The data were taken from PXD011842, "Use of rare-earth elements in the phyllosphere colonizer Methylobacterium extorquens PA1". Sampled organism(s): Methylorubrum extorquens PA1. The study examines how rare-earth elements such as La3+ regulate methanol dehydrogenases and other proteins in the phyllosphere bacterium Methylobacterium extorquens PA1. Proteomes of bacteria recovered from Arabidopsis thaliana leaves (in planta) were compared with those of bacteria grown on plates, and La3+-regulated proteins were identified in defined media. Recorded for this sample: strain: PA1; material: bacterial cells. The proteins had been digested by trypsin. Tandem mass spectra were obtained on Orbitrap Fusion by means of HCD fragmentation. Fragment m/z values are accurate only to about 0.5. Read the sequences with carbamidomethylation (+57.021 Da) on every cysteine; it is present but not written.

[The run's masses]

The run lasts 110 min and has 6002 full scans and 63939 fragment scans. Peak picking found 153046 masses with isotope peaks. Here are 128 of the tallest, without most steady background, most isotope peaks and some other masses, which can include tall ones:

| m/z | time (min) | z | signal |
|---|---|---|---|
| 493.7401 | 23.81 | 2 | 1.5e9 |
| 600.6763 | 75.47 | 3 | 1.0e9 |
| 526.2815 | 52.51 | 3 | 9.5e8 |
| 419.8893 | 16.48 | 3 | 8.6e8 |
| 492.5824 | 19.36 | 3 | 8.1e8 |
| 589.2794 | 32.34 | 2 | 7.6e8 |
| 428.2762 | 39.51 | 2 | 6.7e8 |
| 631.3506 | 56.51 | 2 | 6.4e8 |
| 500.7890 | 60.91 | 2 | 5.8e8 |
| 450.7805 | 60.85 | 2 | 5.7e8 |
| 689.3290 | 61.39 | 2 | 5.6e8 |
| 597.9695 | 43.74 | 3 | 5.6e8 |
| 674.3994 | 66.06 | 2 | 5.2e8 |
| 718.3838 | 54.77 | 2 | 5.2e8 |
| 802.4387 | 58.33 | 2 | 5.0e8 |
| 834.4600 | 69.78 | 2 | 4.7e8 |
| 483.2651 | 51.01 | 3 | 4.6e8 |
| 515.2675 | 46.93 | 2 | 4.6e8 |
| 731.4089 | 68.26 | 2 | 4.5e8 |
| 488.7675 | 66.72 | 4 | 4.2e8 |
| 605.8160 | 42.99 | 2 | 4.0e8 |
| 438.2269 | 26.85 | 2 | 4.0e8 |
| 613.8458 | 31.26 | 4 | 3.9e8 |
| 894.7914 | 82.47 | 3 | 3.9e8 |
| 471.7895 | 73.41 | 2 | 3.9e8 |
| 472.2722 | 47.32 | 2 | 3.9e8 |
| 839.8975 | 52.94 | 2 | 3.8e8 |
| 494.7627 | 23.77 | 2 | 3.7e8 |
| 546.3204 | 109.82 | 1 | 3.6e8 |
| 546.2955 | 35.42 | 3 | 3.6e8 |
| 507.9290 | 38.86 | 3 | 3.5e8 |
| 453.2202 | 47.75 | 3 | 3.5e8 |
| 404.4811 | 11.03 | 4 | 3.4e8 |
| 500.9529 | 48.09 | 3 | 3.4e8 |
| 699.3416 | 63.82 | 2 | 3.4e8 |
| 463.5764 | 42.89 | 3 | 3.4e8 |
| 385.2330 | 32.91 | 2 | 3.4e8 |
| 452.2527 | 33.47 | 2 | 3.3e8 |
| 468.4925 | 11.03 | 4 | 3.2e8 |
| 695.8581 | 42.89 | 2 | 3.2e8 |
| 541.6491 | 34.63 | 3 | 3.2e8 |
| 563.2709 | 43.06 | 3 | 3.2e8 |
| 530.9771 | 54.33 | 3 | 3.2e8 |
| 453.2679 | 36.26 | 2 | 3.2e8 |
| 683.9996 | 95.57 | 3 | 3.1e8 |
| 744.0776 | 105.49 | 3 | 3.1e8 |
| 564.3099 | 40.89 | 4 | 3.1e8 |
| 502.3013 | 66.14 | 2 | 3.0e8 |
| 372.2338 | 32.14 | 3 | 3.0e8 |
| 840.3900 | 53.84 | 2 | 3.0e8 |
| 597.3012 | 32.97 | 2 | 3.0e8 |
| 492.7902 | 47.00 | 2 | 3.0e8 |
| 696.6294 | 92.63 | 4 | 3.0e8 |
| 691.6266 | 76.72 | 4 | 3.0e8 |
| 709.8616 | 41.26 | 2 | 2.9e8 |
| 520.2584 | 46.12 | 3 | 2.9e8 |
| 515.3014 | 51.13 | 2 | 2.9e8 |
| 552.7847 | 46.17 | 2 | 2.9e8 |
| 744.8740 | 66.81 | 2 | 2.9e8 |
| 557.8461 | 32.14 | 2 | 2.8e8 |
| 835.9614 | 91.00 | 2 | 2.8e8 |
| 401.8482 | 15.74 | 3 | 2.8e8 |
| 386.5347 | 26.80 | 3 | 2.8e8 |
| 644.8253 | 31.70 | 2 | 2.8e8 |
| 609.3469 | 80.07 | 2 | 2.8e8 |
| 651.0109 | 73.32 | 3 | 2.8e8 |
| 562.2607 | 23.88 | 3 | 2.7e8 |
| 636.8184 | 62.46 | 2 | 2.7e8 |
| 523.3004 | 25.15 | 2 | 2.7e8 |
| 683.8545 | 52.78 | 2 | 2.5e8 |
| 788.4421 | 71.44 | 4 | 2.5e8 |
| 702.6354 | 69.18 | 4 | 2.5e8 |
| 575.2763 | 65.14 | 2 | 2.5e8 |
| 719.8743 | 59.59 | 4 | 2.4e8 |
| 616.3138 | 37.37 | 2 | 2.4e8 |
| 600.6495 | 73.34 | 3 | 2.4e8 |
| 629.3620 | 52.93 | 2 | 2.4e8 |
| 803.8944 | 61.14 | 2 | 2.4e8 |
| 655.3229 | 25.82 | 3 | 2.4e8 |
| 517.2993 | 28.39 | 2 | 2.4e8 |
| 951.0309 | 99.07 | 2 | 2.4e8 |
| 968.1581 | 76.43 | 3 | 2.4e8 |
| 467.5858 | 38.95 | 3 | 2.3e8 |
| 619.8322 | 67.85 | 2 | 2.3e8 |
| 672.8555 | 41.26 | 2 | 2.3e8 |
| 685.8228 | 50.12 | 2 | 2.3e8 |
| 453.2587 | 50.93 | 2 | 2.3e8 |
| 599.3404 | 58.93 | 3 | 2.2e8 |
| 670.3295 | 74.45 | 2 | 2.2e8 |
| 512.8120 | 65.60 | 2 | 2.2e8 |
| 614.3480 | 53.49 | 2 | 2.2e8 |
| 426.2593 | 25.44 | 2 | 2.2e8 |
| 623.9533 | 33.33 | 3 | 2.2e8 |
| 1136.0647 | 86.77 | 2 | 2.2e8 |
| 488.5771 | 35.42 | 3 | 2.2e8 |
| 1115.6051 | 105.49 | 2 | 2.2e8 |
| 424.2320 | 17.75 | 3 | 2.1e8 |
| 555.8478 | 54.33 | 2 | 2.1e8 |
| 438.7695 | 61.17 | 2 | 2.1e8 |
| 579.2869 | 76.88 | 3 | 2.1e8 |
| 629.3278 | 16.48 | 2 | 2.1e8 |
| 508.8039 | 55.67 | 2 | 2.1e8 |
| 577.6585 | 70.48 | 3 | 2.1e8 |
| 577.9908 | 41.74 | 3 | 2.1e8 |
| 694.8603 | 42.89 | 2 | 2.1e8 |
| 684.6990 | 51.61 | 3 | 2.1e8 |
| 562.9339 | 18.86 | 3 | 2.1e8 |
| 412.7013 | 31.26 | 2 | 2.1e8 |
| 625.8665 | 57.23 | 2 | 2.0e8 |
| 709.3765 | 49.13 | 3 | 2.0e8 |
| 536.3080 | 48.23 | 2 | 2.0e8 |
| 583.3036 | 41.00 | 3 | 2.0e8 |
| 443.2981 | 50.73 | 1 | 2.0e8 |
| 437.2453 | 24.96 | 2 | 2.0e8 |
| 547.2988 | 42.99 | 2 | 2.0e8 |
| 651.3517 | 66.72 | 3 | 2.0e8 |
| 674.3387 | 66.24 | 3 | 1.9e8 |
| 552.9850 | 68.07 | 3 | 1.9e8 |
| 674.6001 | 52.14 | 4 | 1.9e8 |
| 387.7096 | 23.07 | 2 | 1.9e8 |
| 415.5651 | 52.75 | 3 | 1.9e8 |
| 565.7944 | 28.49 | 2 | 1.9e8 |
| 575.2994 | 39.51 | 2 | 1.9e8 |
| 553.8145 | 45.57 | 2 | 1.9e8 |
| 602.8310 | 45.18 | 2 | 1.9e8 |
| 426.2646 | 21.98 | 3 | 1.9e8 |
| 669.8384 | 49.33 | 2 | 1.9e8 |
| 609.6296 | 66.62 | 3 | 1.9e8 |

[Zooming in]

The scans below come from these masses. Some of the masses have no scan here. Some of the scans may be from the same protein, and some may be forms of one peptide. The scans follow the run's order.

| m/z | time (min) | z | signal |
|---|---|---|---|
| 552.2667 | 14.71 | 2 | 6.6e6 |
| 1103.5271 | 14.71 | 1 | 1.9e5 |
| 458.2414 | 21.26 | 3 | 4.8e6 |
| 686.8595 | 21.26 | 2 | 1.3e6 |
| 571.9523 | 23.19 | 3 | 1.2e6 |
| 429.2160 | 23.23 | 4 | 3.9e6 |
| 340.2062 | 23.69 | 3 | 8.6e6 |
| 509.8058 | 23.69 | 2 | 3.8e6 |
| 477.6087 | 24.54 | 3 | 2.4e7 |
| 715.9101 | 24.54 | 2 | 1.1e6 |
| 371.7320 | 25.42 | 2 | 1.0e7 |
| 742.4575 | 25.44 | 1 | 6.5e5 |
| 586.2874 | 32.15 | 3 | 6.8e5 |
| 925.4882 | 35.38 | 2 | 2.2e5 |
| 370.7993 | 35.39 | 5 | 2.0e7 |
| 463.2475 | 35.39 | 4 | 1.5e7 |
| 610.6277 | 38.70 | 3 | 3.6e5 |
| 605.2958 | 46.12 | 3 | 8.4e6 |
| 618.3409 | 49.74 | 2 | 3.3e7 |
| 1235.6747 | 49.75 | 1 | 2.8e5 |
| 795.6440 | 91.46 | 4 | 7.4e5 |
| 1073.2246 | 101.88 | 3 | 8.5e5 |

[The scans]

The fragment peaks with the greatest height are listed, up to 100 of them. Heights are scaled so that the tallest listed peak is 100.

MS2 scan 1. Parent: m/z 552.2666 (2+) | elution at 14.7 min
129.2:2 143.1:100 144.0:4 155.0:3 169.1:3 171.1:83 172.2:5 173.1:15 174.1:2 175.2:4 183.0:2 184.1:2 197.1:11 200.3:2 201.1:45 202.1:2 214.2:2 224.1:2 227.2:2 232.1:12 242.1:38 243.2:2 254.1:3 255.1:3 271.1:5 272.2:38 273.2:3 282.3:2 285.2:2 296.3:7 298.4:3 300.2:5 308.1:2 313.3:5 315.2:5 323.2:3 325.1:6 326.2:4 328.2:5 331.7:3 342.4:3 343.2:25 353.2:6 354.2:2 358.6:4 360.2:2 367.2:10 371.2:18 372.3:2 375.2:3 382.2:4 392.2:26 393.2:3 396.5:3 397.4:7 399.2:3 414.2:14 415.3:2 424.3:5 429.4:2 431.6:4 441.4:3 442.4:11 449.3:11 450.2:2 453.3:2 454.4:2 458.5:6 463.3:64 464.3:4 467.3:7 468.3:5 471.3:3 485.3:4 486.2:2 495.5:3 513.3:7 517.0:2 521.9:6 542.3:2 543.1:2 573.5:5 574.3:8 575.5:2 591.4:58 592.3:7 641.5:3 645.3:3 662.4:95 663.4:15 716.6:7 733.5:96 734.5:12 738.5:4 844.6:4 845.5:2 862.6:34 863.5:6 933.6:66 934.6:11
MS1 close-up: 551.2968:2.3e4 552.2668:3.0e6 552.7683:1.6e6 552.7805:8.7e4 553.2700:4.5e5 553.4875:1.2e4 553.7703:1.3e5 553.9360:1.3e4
Likeliest peptide: AVAEAAQACGR
Confidence: 0.99
Close rivals: -
Protein: Putative hydrolase, metallo-beta-lactamase superfamily (KEC54_06100, A0A1P8QJK5, Methylorubrum extorquens)
Assignments: 175.2 = y1, 232.1 = y2, 392.2 = y3, 463.3 = y4, 591.4 = y5, 662.4 = y6, 733.5 = y7, 367.2 = y7²⁺, 862.6 = y8, 933.6 = y9, 171.1 = b2, 242.1 = b3, 371.2 = b4, 442.4 = b5, 513.3 = b6, 641.5 = b7, 375.2 = y3-NH3, 574.3 = y5-NH3, 645.3 = y6-NH3, 353.2 = b4-H2O, 424.3 = b5-H2O, 143.1 = a2, 343.2 = a4, 354.2 = b4-H2O M+1, 372.3 = b4 M+1, 393.2 = y3 M+1, 464.3 = y4 M+1, 575.5 = y5-NH3 M+1, 592.3 = y5 M+1, 663.4 = y6 M+1, 734.5 = y7 M+1, 863.5 = y8 M+1, 934.6 = y9 M+1

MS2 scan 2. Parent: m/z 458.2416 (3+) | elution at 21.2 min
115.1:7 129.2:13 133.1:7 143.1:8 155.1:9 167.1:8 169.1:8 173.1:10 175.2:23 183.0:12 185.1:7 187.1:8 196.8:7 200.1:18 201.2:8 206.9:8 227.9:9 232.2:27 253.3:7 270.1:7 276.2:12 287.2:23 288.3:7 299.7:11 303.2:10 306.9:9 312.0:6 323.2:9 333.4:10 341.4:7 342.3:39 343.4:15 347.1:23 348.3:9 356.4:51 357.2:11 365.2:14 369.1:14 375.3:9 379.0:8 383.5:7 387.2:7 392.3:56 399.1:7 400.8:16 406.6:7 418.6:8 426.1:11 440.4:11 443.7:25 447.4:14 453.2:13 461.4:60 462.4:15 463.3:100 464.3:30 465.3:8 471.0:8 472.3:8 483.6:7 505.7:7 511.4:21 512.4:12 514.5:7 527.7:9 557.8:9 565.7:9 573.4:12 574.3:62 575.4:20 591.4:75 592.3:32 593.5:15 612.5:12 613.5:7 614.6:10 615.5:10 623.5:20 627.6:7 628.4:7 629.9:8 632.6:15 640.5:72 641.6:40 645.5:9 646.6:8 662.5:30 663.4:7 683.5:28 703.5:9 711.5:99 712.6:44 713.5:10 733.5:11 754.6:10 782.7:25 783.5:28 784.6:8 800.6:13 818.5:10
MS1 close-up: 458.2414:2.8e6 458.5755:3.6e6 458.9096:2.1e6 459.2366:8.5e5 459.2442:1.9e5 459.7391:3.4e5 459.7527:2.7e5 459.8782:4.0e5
Against scan 1, this peptide measures about 269.18 Da heavier. Shared peaks include scan 1's y1, y3, y4, y5, y6 and y7. Shifted by that mass: that scan's b2 to 440.4 (b4 here), b3 to 511.4 (b5 here), b4 to 640.5 (b6 here), b5 to 711.5 (b7 here), b6 to 782.7 (b8 here).
Likeliest peptide: IRAVAEAAQACGR
Confidence: 0.99
Close rivals: -
Protein: Putative hydrolase, metallo-beta-lactamase superfamily (KEC54_06100, A0A1P8QJK5, Methylorubrum extorquens)
Assignments: 175.2 = y1, 392.3 = y3, 196.8 = y3²⁺, 463.3 = y4, 591.4 = y5, 662.5 = y6, 733.5 = y7, 341.4 = b3, 440.4 = b4, 511.4 = b5, 640.5 = b6, 711.5 = b7, 356.4 = b7²⁺, 782.7 = b8, 573.4 = y5-H2O, 574.3 = y5-NH3, 253.3 = b2-NH3, 232.2 = y2 or y4²⁺, 464.3 = y4 M+1, 575.4 = y5-NH3 M+1, 592.3 = y5 M+1, 641.6 = b6 M+1, 663.4 = y6 M+1, 712.6 = b7 M+1

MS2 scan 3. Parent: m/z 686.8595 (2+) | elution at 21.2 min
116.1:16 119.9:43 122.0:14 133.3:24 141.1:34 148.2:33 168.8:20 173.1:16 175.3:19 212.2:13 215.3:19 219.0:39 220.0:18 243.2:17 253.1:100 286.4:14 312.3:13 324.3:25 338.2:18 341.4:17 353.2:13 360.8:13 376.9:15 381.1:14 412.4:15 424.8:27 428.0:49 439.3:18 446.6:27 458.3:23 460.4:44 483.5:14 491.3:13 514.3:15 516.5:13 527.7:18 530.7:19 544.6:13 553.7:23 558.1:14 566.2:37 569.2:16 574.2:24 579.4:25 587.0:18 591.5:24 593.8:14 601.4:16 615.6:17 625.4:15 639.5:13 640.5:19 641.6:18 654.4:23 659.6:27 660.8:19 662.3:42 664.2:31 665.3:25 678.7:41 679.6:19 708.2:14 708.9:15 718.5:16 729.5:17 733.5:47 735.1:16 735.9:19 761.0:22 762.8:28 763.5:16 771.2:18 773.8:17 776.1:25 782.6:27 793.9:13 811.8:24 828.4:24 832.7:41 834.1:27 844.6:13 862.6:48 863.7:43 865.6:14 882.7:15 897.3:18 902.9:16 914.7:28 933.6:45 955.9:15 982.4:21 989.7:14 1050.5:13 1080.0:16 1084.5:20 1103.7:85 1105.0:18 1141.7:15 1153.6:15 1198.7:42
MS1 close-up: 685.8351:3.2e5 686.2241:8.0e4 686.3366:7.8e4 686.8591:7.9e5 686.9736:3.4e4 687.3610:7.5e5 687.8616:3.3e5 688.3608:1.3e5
The same neutral mass as scan 2, at another charge and at about the same time. The peaks in common include scan 2's b3, b6, b8, y1, y6 and y7.
Likeliest peptide: IRAVAEAAQACGR
Confidence: 0.99
Close rivals: -
Protein: Putative hydrolase, metallo-beta-lactamase superfamily (KEC54_06100, A0A1P8QJK5, Methylorubrum extorquens)
Assignments: 175.3 = y1, 662.3 = y6, 733.5 = y7, 862.6 = y8, 933.6 = y9, 1103.7 = y11, 341.4 = b3, 640.5 = b6, 782.6 = b8, 1141.7 = b11, 1198.7 = b12, 215.3 = y2-NH3, 324.3 = b3-NH3, 412.4 = a4, 483.5 = a5

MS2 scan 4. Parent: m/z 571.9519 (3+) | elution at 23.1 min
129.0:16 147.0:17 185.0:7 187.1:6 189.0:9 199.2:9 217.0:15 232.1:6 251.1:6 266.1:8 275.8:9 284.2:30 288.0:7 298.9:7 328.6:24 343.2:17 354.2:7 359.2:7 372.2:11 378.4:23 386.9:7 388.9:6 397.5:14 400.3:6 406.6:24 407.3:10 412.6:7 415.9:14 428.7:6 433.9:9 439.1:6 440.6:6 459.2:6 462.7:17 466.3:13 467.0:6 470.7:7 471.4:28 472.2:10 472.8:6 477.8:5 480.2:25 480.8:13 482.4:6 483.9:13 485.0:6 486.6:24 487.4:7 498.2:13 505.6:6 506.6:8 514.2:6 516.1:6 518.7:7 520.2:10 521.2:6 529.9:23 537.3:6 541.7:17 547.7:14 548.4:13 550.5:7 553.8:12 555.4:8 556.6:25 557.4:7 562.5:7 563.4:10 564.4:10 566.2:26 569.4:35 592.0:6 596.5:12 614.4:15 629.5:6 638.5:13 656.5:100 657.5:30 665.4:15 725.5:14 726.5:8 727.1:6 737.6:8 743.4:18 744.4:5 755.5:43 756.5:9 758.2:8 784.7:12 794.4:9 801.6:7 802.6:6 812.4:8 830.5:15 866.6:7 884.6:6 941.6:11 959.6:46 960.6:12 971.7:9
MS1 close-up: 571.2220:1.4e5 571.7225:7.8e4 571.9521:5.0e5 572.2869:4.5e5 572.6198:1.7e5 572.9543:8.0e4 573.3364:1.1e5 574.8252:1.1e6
Likeliest peptide: EGRSPSESEVSATLHK
Confidence: 0.99
Close rivals: -
Protein: Putative hydrolase, metallo-beta-lactamase superfamily (KEC54_06100, A0A1P8QJK5, Methylorubrum extorquens)
Assignments: 284.2 = y2, 199.2 = y3²⁺, 569.4 = y5, 656.5 = y6, 755.5 = y7, 378.4 = y7²⁺, 884.6 = y8, 971.7 = y9, 486.6 = y9²⁺, 187.1 = b2, 343.2 = b3, 614.4 = b6, 743.4 = b7, 830.5 = b8, 415.9 = b8²⁺, 959.6 = b9, 480.2 = b9²⁺, 529.9 = b10²⁺, 638.5 = y6-H2O, 866.6 = y8-H2O, 812.4 = b8-H2O, 471.4 = b9-H2O²⁺, 564.4 = b11-H2O²⁺, 566.2 = precursor-H2O³⁺, 657.5 = y6 M+1, 744.4 = b7 M+1, 756.5 = y7 M+1, 960.6 = b9 M+1

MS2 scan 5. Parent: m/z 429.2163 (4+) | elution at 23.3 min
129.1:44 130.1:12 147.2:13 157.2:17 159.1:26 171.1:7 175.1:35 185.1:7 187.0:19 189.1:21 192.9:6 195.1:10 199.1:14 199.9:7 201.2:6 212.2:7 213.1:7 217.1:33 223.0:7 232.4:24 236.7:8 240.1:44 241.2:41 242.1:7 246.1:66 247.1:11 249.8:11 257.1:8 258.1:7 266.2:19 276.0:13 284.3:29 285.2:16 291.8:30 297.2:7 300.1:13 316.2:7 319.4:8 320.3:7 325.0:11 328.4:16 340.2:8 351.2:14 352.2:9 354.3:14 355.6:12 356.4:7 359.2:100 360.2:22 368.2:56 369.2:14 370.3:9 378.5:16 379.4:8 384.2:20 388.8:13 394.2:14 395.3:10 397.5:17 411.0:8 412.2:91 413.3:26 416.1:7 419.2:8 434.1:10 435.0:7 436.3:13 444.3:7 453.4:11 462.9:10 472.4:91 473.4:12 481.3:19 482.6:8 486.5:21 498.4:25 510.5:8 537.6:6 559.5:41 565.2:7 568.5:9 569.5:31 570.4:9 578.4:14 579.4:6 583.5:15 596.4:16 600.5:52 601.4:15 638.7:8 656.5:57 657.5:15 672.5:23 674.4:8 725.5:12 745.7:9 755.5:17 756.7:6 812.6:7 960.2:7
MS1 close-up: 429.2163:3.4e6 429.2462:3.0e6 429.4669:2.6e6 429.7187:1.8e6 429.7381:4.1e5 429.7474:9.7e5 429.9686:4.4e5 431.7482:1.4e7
Same neutral mass as scan 4, at another charge and at about the same time. The peaks in common include scan 4's b2, y2, y5, y6, y7, y7²⁺ and y9²⁺.
Likeliest peptide: EGRSPSESEVSATLHK
Confidence: 0.99
Close rivals: -
Protein: Putative hydrolase, metallo-beta-lactamase superfamily (KEC54_06100, A0A1P8QJK5, Methylorubrum extorquens)
Assignments: 147.2 = y1, 284.3 = y2, 397.5 = y3, 498.4 = y4, 569.5 = y5, 656.5 = y6, 755.5 = y7, 378.5 = y7²⁺, 486.5 = y9²⁺, 187.0 = b2, 129.1 = y1-H2O, 266.2 = y2-H2O, 412.2 = b4-H2O, 596.4 = b6-H2O, 159.1 = a2, 413.3 = b4-H2O M+1, 570.4 = y5 M+1, 657.5 = y6 M+1, 756.7 = y7 M+1

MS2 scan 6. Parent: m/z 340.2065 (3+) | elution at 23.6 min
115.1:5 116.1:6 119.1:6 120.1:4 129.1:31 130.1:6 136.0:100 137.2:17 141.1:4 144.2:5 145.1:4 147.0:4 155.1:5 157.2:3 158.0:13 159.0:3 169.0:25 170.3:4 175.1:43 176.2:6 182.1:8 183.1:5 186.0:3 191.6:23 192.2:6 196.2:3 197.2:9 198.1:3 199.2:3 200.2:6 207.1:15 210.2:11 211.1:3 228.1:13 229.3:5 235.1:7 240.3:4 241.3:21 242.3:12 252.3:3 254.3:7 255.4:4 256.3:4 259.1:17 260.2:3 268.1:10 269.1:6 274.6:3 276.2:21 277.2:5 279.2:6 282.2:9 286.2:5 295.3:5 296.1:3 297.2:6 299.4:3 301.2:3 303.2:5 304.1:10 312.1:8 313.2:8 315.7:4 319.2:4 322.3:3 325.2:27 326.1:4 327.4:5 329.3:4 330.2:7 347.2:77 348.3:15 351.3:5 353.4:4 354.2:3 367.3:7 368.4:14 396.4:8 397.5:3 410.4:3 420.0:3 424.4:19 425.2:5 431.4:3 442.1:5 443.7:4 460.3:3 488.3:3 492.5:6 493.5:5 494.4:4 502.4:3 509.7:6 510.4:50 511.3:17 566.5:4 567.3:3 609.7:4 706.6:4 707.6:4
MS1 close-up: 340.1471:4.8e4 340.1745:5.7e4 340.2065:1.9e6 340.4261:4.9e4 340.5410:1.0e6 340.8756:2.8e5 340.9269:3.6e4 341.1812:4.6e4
Likeliest peptide: IKAPVYATR
Confidence: 0.99
Close rivals: -
Protein: Putative hydrolase, metallo-beta-lactamase superfamily (KEC54_06100, A0A1P8QJK5, Methylorubrum extorquens)
Assignments: 175.1 = y1, 276.2 = y2, 347.2 = y3, 510.4 = y4, 313.2 = b3, 410.4 = b4, 259.1 = y2-NH3, 136.0 = immonium Y, 511.3 = y4 M+1

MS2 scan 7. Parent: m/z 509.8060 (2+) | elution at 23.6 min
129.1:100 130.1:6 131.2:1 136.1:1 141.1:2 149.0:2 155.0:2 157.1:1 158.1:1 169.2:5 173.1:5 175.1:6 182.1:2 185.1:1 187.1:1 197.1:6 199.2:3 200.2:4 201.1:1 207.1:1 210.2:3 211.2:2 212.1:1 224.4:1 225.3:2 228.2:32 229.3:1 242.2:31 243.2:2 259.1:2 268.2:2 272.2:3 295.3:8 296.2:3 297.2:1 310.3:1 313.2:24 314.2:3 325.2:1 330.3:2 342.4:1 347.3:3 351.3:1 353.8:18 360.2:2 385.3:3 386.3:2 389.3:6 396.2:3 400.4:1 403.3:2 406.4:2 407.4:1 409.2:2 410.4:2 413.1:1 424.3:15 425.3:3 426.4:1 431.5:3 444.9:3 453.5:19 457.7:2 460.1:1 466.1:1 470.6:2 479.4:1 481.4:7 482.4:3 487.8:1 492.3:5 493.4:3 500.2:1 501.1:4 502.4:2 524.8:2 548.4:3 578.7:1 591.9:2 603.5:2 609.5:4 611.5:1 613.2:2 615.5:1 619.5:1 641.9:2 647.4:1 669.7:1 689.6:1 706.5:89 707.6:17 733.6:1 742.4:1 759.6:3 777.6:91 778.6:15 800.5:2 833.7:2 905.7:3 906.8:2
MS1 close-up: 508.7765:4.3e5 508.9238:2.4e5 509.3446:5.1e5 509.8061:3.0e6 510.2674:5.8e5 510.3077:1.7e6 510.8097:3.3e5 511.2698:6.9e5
Same neutral mass as scan 6, in a different charge state and at about the same time. The peaks in common include that scan's b3, y1 and y3.
Likeliest peptide: IKAPVYATR
Confidence: 0.98
Close rivals: -
Protein: Putative hydrolase, metallo-beta-lactamase superfamily (KEC54_06100, A0A1P8QJK5, Methylorubrum extorquens)
Assignments: 175.1 = y1, 347.3 = y3, 609.5 = y5, 706.5 = y6, 353.8 = y6²⁺, 777.6 = y7, 389.3 = y7²⁺, 905.7 = y8, 453.5 = y8²⁺, 242.2 = b2, 313.2 = b3, 759.6 = y7-H2O, 225.3 = b2-NH3, 295.3 = b3-H2O, 707.6 = y6 M+1, 778.6 = y7 M+1, 906.8 = y8 M+1

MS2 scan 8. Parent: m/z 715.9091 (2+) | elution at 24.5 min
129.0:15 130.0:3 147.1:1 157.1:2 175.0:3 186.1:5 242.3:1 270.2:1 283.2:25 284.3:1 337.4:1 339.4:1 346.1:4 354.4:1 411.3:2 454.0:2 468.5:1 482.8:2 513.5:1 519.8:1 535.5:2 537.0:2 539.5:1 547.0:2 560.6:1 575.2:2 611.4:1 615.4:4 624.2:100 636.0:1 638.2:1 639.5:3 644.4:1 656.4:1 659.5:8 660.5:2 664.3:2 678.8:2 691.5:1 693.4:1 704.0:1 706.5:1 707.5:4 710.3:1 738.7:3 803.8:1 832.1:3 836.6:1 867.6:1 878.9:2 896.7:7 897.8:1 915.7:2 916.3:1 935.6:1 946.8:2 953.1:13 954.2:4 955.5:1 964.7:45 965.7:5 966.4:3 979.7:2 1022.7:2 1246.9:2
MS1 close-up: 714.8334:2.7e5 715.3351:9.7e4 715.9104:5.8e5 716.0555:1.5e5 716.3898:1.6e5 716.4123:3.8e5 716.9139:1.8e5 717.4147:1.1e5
Likeliest peptide: LAPGKPEVVEHVR
Confidence: 0.99
Close rivals: -
Protein: Putative hydrolase, metallo-beta-lactamase superfamily (KEC54_06100, A0A1P8QJK5, Methylorubrum extorquens)
Assignments: 639.5 = y5, 738.7 = y6, 964.7 = y8, 1246.9 = y11, 624.2 = y11²⁺, 659.5 = y12²⁺, 129.0 = y2-H2O²⁺, 965.7 = y8 M+1

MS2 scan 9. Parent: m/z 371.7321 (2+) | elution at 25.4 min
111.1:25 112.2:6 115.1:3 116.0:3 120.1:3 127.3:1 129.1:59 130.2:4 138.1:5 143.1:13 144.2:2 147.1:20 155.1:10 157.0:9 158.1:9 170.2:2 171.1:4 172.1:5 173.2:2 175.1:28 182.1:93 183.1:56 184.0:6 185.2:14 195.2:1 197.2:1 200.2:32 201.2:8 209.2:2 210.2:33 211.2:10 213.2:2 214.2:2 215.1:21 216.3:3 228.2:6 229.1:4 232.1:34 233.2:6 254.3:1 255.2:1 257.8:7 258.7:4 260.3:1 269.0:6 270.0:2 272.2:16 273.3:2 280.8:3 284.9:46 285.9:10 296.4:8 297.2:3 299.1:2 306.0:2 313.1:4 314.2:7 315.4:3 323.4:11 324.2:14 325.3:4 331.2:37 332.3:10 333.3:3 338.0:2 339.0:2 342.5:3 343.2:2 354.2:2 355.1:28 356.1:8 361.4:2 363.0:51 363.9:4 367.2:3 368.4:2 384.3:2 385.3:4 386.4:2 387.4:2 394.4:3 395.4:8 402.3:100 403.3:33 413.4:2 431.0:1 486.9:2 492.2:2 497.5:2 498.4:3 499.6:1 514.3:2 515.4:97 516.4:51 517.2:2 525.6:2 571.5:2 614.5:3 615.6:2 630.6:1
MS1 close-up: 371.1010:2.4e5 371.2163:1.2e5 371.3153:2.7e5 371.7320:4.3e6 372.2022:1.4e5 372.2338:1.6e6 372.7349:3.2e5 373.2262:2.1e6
Likeliest peptide: QVIAVGR
Confidence: 0.99
Close rivals: -
Protein: Putative hydrolase, metallo-beta-lactamase superfamily (KEC54_06100, A0A1P8QJK5, Methylorubrum extorquens)
Assignments: 175.1 = y1, 232.1 = y2, 331.2 = y3, 402.3 = y4, 515.4 = y5, 614.5 = y6, 228.2 = b2, 157.0 = y1-H2O, 158.1 = y1-NH3, 215.1 = y2-NH3, 210.2 = b2-H2O, 324.2 = b3-NH3, 200.2 = a2, 363.0 = precursor-H2O²⁺, 403.3 = y4 M+1

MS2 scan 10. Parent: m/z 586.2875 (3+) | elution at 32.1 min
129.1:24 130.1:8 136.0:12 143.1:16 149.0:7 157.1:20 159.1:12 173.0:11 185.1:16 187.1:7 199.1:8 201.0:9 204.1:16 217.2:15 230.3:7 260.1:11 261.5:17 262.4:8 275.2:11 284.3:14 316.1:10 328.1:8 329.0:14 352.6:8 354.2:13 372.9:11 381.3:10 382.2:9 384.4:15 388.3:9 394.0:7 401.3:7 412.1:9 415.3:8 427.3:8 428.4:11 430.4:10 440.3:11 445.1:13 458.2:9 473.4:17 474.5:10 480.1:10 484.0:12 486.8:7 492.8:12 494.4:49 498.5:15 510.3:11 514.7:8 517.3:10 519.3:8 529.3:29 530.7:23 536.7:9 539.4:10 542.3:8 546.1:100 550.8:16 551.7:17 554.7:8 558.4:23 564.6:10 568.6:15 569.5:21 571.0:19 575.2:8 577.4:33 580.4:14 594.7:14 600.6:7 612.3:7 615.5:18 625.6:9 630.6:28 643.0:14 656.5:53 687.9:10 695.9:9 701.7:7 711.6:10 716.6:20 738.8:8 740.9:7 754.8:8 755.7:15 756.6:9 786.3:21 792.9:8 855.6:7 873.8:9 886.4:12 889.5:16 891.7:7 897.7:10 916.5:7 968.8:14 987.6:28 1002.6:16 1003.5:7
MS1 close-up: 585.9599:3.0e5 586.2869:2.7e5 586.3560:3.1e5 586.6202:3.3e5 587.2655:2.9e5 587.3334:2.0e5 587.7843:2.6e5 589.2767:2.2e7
Compared with scan 5, this peptide measures about 43.00 Da heavier. Recurring here: that scan's y2, y4, y5, y6 and y7. Moved by the same mass: scan 5's b2 to 230.3.
Likeliest peptide: (carb)-EGRSPSESEVSATLHK
Confidence: 0.85
Close rivals: -
Protein: Putative hydrolase, metallo-beta-lactamase superfamily (KEC54_06100, A0A1P8QJK5, Methylorubrum extorquens)
Assignments: 284.3 = y2, 498.5 = y4, 569.5 = y5, 656.5 = y6, 755.7 = y7, 594.7 = y11²⁺, 643.0 = y12²⁺, 230.3 = b2, 473.4 = b4, 394.0 = b7²⁺, 1002.6 = b9, 630.6 = b12²⁺, 855.6 = b8-H2O, 756.6 = y7 M+1, 1003.5 = b9 M+1

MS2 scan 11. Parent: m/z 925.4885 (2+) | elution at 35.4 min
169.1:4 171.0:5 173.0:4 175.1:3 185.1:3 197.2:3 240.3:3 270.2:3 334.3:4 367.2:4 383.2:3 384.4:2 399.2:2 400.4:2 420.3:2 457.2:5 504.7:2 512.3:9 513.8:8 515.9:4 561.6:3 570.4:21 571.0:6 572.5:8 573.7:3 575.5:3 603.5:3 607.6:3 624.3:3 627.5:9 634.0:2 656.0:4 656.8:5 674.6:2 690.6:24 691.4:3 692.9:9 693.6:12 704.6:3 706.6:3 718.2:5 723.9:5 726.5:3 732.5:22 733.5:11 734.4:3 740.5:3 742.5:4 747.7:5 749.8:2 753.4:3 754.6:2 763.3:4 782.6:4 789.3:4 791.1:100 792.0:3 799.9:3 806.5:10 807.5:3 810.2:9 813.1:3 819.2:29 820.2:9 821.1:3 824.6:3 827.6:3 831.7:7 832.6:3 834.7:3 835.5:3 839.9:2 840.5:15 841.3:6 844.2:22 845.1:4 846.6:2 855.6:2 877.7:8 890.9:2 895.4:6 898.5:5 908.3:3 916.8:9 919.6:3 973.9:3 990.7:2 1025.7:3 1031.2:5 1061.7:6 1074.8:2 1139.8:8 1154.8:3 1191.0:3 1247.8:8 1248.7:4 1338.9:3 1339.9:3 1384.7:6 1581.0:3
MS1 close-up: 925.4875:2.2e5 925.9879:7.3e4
Likeliest peptide: AVVPVHGEALHLDEHAR
Confidence: 0.99
Close rivals: -
Protein: Putative hydrolase, metallo-beta-lactamase superfamily (KEC54_06100, A0A1P8QJK5, Methylorubrum extorquens)
Assignments: 383.2 = y3, 512.3 = y4, 627.5 = y5, 740.5 = y6, 877.7 = y7, 990.7 = y8, 1061.7 = y9, 1247.8 = y11, 1384.7 = y12, 692.9 = y12²⁺, 1581.0 = y14, 791.1 = y14²⁺, 840.5 = y15²⁺, 270.2 = b3, 603.5 = b6, 1338.9 = b13, 575.5 = a6, 916.8 = precursor-H2O²⁺, 1248.7 = y11 M+1

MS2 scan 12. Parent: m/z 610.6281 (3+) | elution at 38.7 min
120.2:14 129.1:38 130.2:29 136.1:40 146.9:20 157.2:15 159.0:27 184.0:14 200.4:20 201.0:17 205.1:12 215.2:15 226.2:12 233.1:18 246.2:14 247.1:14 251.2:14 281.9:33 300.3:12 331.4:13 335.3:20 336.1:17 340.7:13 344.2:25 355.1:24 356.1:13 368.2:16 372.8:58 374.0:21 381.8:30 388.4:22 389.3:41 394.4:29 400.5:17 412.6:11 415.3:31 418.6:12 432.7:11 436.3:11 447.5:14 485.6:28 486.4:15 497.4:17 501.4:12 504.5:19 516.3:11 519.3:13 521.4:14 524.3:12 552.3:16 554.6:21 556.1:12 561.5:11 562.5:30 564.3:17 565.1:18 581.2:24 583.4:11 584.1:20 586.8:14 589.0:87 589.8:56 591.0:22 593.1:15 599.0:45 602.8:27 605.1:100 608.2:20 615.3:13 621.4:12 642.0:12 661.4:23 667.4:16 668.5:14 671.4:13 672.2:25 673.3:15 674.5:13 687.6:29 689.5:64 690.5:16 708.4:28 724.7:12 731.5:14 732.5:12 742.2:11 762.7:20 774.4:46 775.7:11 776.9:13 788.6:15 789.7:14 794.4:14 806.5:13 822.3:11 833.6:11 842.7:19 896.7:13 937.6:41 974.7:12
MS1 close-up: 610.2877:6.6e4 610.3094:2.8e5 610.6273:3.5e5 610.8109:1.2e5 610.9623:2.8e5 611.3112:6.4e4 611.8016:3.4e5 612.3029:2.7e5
Likeliest peptide: REEM(ox)VTMYSWTRPK
Confidence: 0.99
Close rivals: -
Protein: Putative hydrolase, metallo-beta-lactamase superfamily (KEC54_06100, A0A1P8QJK5, Methylorubrum extorquens)
Assignments: 400.5 = y3, 501.4 = y4, 687.6 = y5, 774.4 = y6, 937.6 = y7, 708.4 = y11²⁺, 415.3 = b3, 562.5 = b4, 281.9 = b4²⁺, 661.4 = b5, 331.4 = b5²⁺, 381.8 = b6²⁺, 447.5 = b7²⁺, 842.7 = b13²⁺, 129.1 = a1 or y1-H2O, 605.1 = precursor-H2O³⁺, 136.1 = immonium Y, 159.0 = immonium W

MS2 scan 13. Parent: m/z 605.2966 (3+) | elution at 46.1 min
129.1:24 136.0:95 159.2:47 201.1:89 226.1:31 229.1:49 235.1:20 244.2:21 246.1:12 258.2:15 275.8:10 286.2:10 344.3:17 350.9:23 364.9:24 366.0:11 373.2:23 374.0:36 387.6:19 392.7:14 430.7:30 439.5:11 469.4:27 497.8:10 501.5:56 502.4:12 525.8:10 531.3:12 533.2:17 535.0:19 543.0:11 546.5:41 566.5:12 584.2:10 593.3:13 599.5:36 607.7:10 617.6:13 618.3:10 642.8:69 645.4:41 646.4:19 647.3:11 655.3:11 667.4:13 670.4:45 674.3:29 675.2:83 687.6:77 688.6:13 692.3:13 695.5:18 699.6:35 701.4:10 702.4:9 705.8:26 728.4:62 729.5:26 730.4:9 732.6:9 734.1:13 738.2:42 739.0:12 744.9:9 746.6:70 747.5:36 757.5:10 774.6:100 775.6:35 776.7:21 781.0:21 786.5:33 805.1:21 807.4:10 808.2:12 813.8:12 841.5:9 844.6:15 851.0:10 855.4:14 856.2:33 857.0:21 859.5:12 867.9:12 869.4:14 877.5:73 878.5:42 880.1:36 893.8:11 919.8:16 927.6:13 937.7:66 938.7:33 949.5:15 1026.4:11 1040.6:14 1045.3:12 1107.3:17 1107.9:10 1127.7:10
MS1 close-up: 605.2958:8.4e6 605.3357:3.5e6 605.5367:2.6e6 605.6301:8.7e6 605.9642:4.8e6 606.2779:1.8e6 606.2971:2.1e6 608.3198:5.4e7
Against scan 12, the neutral mass is about 15.99 Da lighter. Shared peaks include scan 12's y4, y5, y6 and y7. Moved by the same mass, divided by the ion's charge: that scan's b4 to 546.5, b5 to 645.4, b6²⁺ to 374.0, b7²⁺ to 439.5.
Likeliest peptide: REEMVTMYSWTRPK
Confidence: 0.99
Close rivals: -
Protein: Putative hydrolase, metallo-beta-lactamase superfamily (KEC54_06100, A0A1P8QJK5, Methylorubrum extorquens)
Assignments: 244.2 = y2, 201.1 = y3²⁺, 501.5 = y4, 687.6 = y5, 774.6 = y6, 937.7 = y7, 469.4 = y7²⁺, 535.0 = y8²⁺, 286.2 = b2, 546.5 = b4, 645.4 = b5, 746.6 = b6, 374.0 = b6²⁺, 877.5 = b7, 439.5 = b7²⁺, 1040.6 = b8, 1127.7 = b9, 258.2 = a2, 599.5 = precursor-H2O³⁺, 136.0 = immonium Y, 159.2 = immonium W, 502.4 = y4 M+1, 646.4 = b5 M+1, 688.6 = y5 M+1, 747.5 = b6 M+1, 775.6 = y6 M+1, 878.5 = b7 M+1, 938.7 = y7 M+1

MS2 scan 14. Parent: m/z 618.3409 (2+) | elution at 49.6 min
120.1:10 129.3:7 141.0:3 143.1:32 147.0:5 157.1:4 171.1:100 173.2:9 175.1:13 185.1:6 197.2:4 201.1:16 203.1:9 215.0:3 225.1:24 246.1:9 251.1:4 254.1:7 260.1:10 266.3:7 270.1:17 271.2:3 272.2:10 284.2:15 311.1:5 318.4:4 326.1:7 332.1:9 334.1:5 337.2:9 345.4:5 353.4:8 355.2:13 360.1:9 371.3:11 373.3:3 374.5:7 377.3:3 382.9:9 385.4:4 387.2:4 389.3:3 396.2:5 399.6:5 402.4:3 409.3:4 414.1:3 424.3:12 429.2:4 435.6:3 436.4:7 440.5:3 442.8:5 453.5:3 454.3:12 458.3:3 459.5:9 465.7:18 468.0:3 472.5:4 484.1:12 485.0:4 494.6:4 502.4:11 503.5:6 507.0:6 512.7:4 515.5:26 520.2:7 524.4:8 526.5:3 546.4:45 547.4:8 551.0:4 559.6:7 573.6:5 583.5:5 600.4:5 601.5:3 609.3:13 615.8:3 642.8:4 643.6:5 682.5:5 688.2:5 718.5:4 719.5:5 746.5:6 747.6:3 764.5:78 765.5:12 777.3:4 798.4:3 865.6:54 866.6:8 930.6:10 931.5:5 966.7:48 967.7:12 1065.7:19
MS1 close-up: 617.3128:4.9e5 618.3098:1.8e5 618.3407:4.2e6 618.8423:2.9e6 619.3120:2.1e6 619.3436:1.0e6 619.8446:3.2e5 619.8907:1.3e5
Likeliest peptide: VAVTTFASNVAR
Confidence: 0.99
Close rivals: -
Protein: Putative hydrolase, metallo-beta-lactamase superfamily (KEC54_06100, A0A1P8QJK5, Methylorubrum extorquens)
Assignments: 175.1 = y1, 246.1 = y2, 345.4 = y3, 459.5 = y4, 546.4 = y5, 764.5 = y7, 382.9 = y7²⁺, 865.6 = y8, 966.7 = y9, 484.1 = y9²⁺, 1065.7 = y10, 171.1 = b2, 270.1 = b3, 371.3 = b4, 600.4 = y6-NH3, 746.5 = y7-H2O, 353.4 = b4-H2O, 454.3 = b5-H2O, 143.1 = a2, 609.3 = precursor-H2O²⁺, 120.1 = immonium F, 547.4 = y5 M+1, 765.5 = y7 M+1, 866.6 = y8 M+1, 967.7 = y9 M+1

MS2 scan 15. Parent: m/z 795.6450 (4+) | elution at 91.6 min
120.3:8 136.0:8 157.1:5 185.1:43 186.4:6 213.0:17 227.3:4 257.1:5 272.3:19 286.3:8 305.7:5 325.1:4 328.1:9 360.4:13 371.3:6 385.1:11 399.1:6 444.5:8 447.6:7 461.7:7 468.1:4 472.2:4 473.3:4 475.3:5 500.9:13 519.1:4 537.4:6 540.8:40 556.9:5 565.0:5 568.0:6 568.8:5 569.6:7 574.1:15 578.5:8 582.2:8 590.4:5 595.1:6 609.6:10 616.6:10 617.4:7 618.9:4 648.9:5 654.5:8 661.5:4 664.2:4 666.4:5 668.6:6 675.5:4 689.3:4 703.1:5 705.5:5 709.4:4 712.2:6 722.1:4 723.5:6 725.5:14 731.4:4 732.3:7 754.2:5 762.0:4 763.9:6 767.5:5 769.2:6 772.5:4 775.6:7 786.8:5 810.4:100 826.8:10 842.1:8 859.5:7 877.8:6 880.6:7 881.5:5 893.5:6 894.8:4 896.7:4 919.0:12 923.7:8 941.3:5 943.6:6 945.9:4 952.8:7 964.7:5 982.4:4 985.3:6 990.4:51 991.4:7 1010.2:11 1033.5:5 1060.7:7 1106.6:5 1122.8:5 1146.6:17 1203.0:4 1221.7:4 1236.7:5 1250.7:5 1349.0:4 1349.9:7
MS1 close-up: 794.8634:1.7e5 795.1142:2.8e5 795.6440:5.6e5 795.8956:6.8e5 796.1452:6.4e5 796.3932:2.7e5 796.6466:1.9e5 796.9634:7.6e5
Likeliest peptide: VIDVARECGYLDGLPDFLSAESYSHIPR
Confidence: 0.99
Close rivals: -
Protein: Putative hydrolase, metallo-beta-lactamase superfamily (KEC54_06100, A0A1P8QJK5, Methylorubrum extorquens)
Assignments: 272.3 = y2, 385.1 = y3, 609.6 = y5, 772.5 = y6, 859.5 = y7, 1146.6 = y10, 574.1 = y10²⁺, 810.4 = y14²⁺, 213.0 = b2, 328.1 = b3, 654.5 = b6, 500.9 = b9²⁺, 185.1 = a2, 136.0 = immonium Y

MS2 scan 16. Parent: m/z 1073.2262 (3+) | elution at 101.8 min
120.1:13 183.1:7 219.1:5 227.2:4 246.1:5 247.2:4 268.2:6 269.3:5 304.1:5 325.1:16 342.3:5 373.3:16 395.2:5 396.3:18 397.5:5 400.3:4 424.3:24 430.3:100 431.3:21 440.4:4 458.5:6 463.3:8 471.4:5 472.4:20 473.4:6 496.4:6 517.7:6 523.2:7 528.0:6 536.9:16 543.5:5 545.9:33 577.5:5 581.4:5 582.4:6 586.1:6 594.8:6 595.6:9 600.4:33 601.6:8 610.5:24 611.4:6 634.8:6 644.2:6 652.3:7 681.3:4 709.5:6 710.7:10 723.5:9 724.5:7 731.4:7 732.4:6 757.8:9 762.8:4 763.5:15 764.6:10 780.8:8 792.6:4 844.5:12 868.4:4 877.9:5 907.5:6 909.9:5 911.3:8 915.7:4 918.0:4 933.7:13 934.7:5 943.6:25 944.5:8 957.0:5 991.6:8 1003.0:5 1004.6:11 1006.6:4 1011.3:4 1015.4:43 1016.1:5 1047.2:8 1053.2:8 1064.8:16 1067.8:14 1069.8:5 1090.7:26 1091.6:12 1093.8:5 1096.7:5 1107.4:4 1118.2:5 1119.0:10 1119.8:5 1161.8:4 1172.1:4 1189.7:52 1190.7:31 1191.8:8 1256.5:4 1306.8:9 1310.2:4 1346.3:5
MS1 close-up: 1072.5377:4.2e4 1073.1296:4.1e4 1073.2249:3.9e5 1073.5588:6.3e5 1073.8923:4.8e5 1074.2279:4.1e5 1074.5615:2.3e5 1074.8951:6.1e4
Likeliest peptide: TTRQDELVFVPLGGVGEIGMNAGLYGIGPEK
Confidence: 0.99
Close rivals: -
Protein: Putative hydrolase, metallo-beta-lactamase superfamily (KEC54_06100, A0A1P8QJK5, Methylorubrum extorquens)
Assignments: 373.3 = y3, 430.3 = y4, 543.5 = y5, 600.4 = y6, 763.5 = y7, 933.7 = y9, 1004.6 = y10, 1306.8 = y13, 710.7 = y14²⁺, 1015.4 = y21²⁺, 1064.8 = y22²⁺, 731.4 = b6, 844.5 = b7, 943.6 = b8, 472.4 = b8²⁺, 1090.7 = b9, 545.9 = b9²⁺, 1189.7 = b10, 595.6 = b10²⁺, 757.8 = b14²⁺, 582.4 = y6-H2O, 342.3 = b3-NH3, 120.1 = immonium F, 431.3 = y4 M+1, 601.6 = y6 M+1, 934.7 = y9 M+1, 944.5 = b8 M+1, 1091.6 = b9 M+1, 1190.7 = b10 M+1

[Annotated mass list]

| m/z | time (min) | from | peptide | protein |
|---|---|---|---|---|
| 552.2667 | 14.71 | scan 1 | AVAEAAQACGR | Putative hydrolase, metallo-beta-lactamase superfamily (A0A1P8QJK5) |
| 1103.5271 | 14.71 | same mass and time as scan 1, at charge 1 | AVAEAAQACGR | Putative hydrolase, metallo-beta-lactamase superfamily (A0A1P8QJK5) |
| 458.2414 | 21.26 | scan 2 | IRAVAEAAQACGR | Putative hydrolase, metallo-beta-lactamase superfamily (A0A1P8QJK5) |
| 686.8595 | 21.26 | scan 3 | IRAVAEAAQACGR | Putative hydrolase, metallo-beta-lactamase superfamily (A0A1P8QJK5) |
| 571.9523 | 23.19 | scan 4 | EGRSPSESEVSATLHK | Putative hydrolase, metallo-beta-lactamase superfamily (A0A1P8QJK5) |
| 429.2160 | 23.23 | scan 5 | EGRSPSESEVSATLHK | Putative hydrolase, metallo-beta-lactamase superfamily (A0A1P8QJK5) |
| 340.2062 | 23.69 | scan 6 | IKAPVYATR | Putative hydrolase, metallo-beta-lactamase superfamily (A0A1P8QJK5) |
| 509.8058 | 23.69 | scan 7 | IKAPVYATR | Putative hydrolase, metallo-beta-lactamase superfamily (A0A1P8QJK5) |
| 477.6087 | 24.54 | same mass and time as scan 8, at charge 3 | LAPGKPEVVEHVR | Putative hydrolase, metallo-beta-lactamase superfamily (A0A1P8QJK5) |
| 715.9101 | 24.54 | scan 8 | LAPGKPEVVEHVR | Putative hydrolase, metallo-beta-lactamase superfamily (A0A1P8QJK5) |
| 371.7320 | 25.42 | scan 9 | QVIAVGR | Putative hydrolase, metallo-beta-lactamase superfamily (A0A1P8QJK5) |
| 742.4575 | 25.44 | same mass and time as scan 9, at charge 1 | QVIAVGR | Putative hydrolase, metallo-beta-lactamase superfamily (A0A1P8QJK5) |
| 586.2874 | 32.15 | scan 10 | (carb)-EGRSPSESEVSATLHK | Putative hydrolase, metallo-beta-lactamase superfamily (A0A1P8QJK5) |
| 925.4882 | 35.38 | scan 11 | AVVPVHGEALHLDEHAR | Putative hydrolase, metallo-beta-lactamase superfamily (A0A1P8QJK5) |
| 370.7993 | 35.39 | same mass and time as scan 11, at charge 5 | AVVPVHGEALHLDEHAR | Putative hydrolase, metallo-beta-lactamase superfamily (A0A1P8QJK5) |
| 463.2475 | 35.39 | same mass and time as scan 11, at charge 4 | AVVPVHGEALHLDEHAR | Putative hydrolase, metallo-beta-lactamase superfamily (A0A1P8QJK5) |
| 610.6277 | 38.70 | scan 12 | REEM(ox)VTMYSWTRPK | Putative hydrolase, metallo-beta-lactamase superfamily (A0A1P8QJK5) |
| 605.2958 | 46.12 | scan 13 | REEMVTMYSWTRPK | Putative hydrolase, metallo-beta-lactamase superfamily (A0A1P8QJK5) |
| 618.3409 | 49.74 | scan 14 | VAVTTFASNVAR | Putative hydrolase, metallo-beta-lactamase superfamily (A0A1P8QJK5) |
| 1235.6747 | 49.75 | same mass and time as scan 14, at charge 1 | VAVTTFASNVAR | Putative hydrolase, metallo-beta-lactamase superfamily (A0A1P8QJK5) |
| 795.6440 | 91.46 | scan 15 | VIDVARECGYLDGLPDFLSAESYSHIPR | Putative hydrolase, metallo-beta-lactamase superfamily (A0A1P8QJK5) |
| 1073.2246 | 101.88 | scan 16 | TTRQDELVFVPLGGVGEIGMNAGLYGIGPEK | Putative hydrolase, metallo-beta-lactamase superfamily (A0A1P8QJK5) |

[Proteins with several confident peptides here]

- Scans 1, 2, 3, 4, 5, 6, 7, 8, 9, 10, 11, 12, 13, 14, 15 and 16: 11 peptides of Putative hydrolase, metallo-beta-lactamase superfamily (KEC54_06100, A0A1P8QJK5, Methylorubrum extorquens). These scans cover residues 2-32, 94-102, 207-222, 231-262, 267-294, 375-405 and 426-438 of its 557 residues.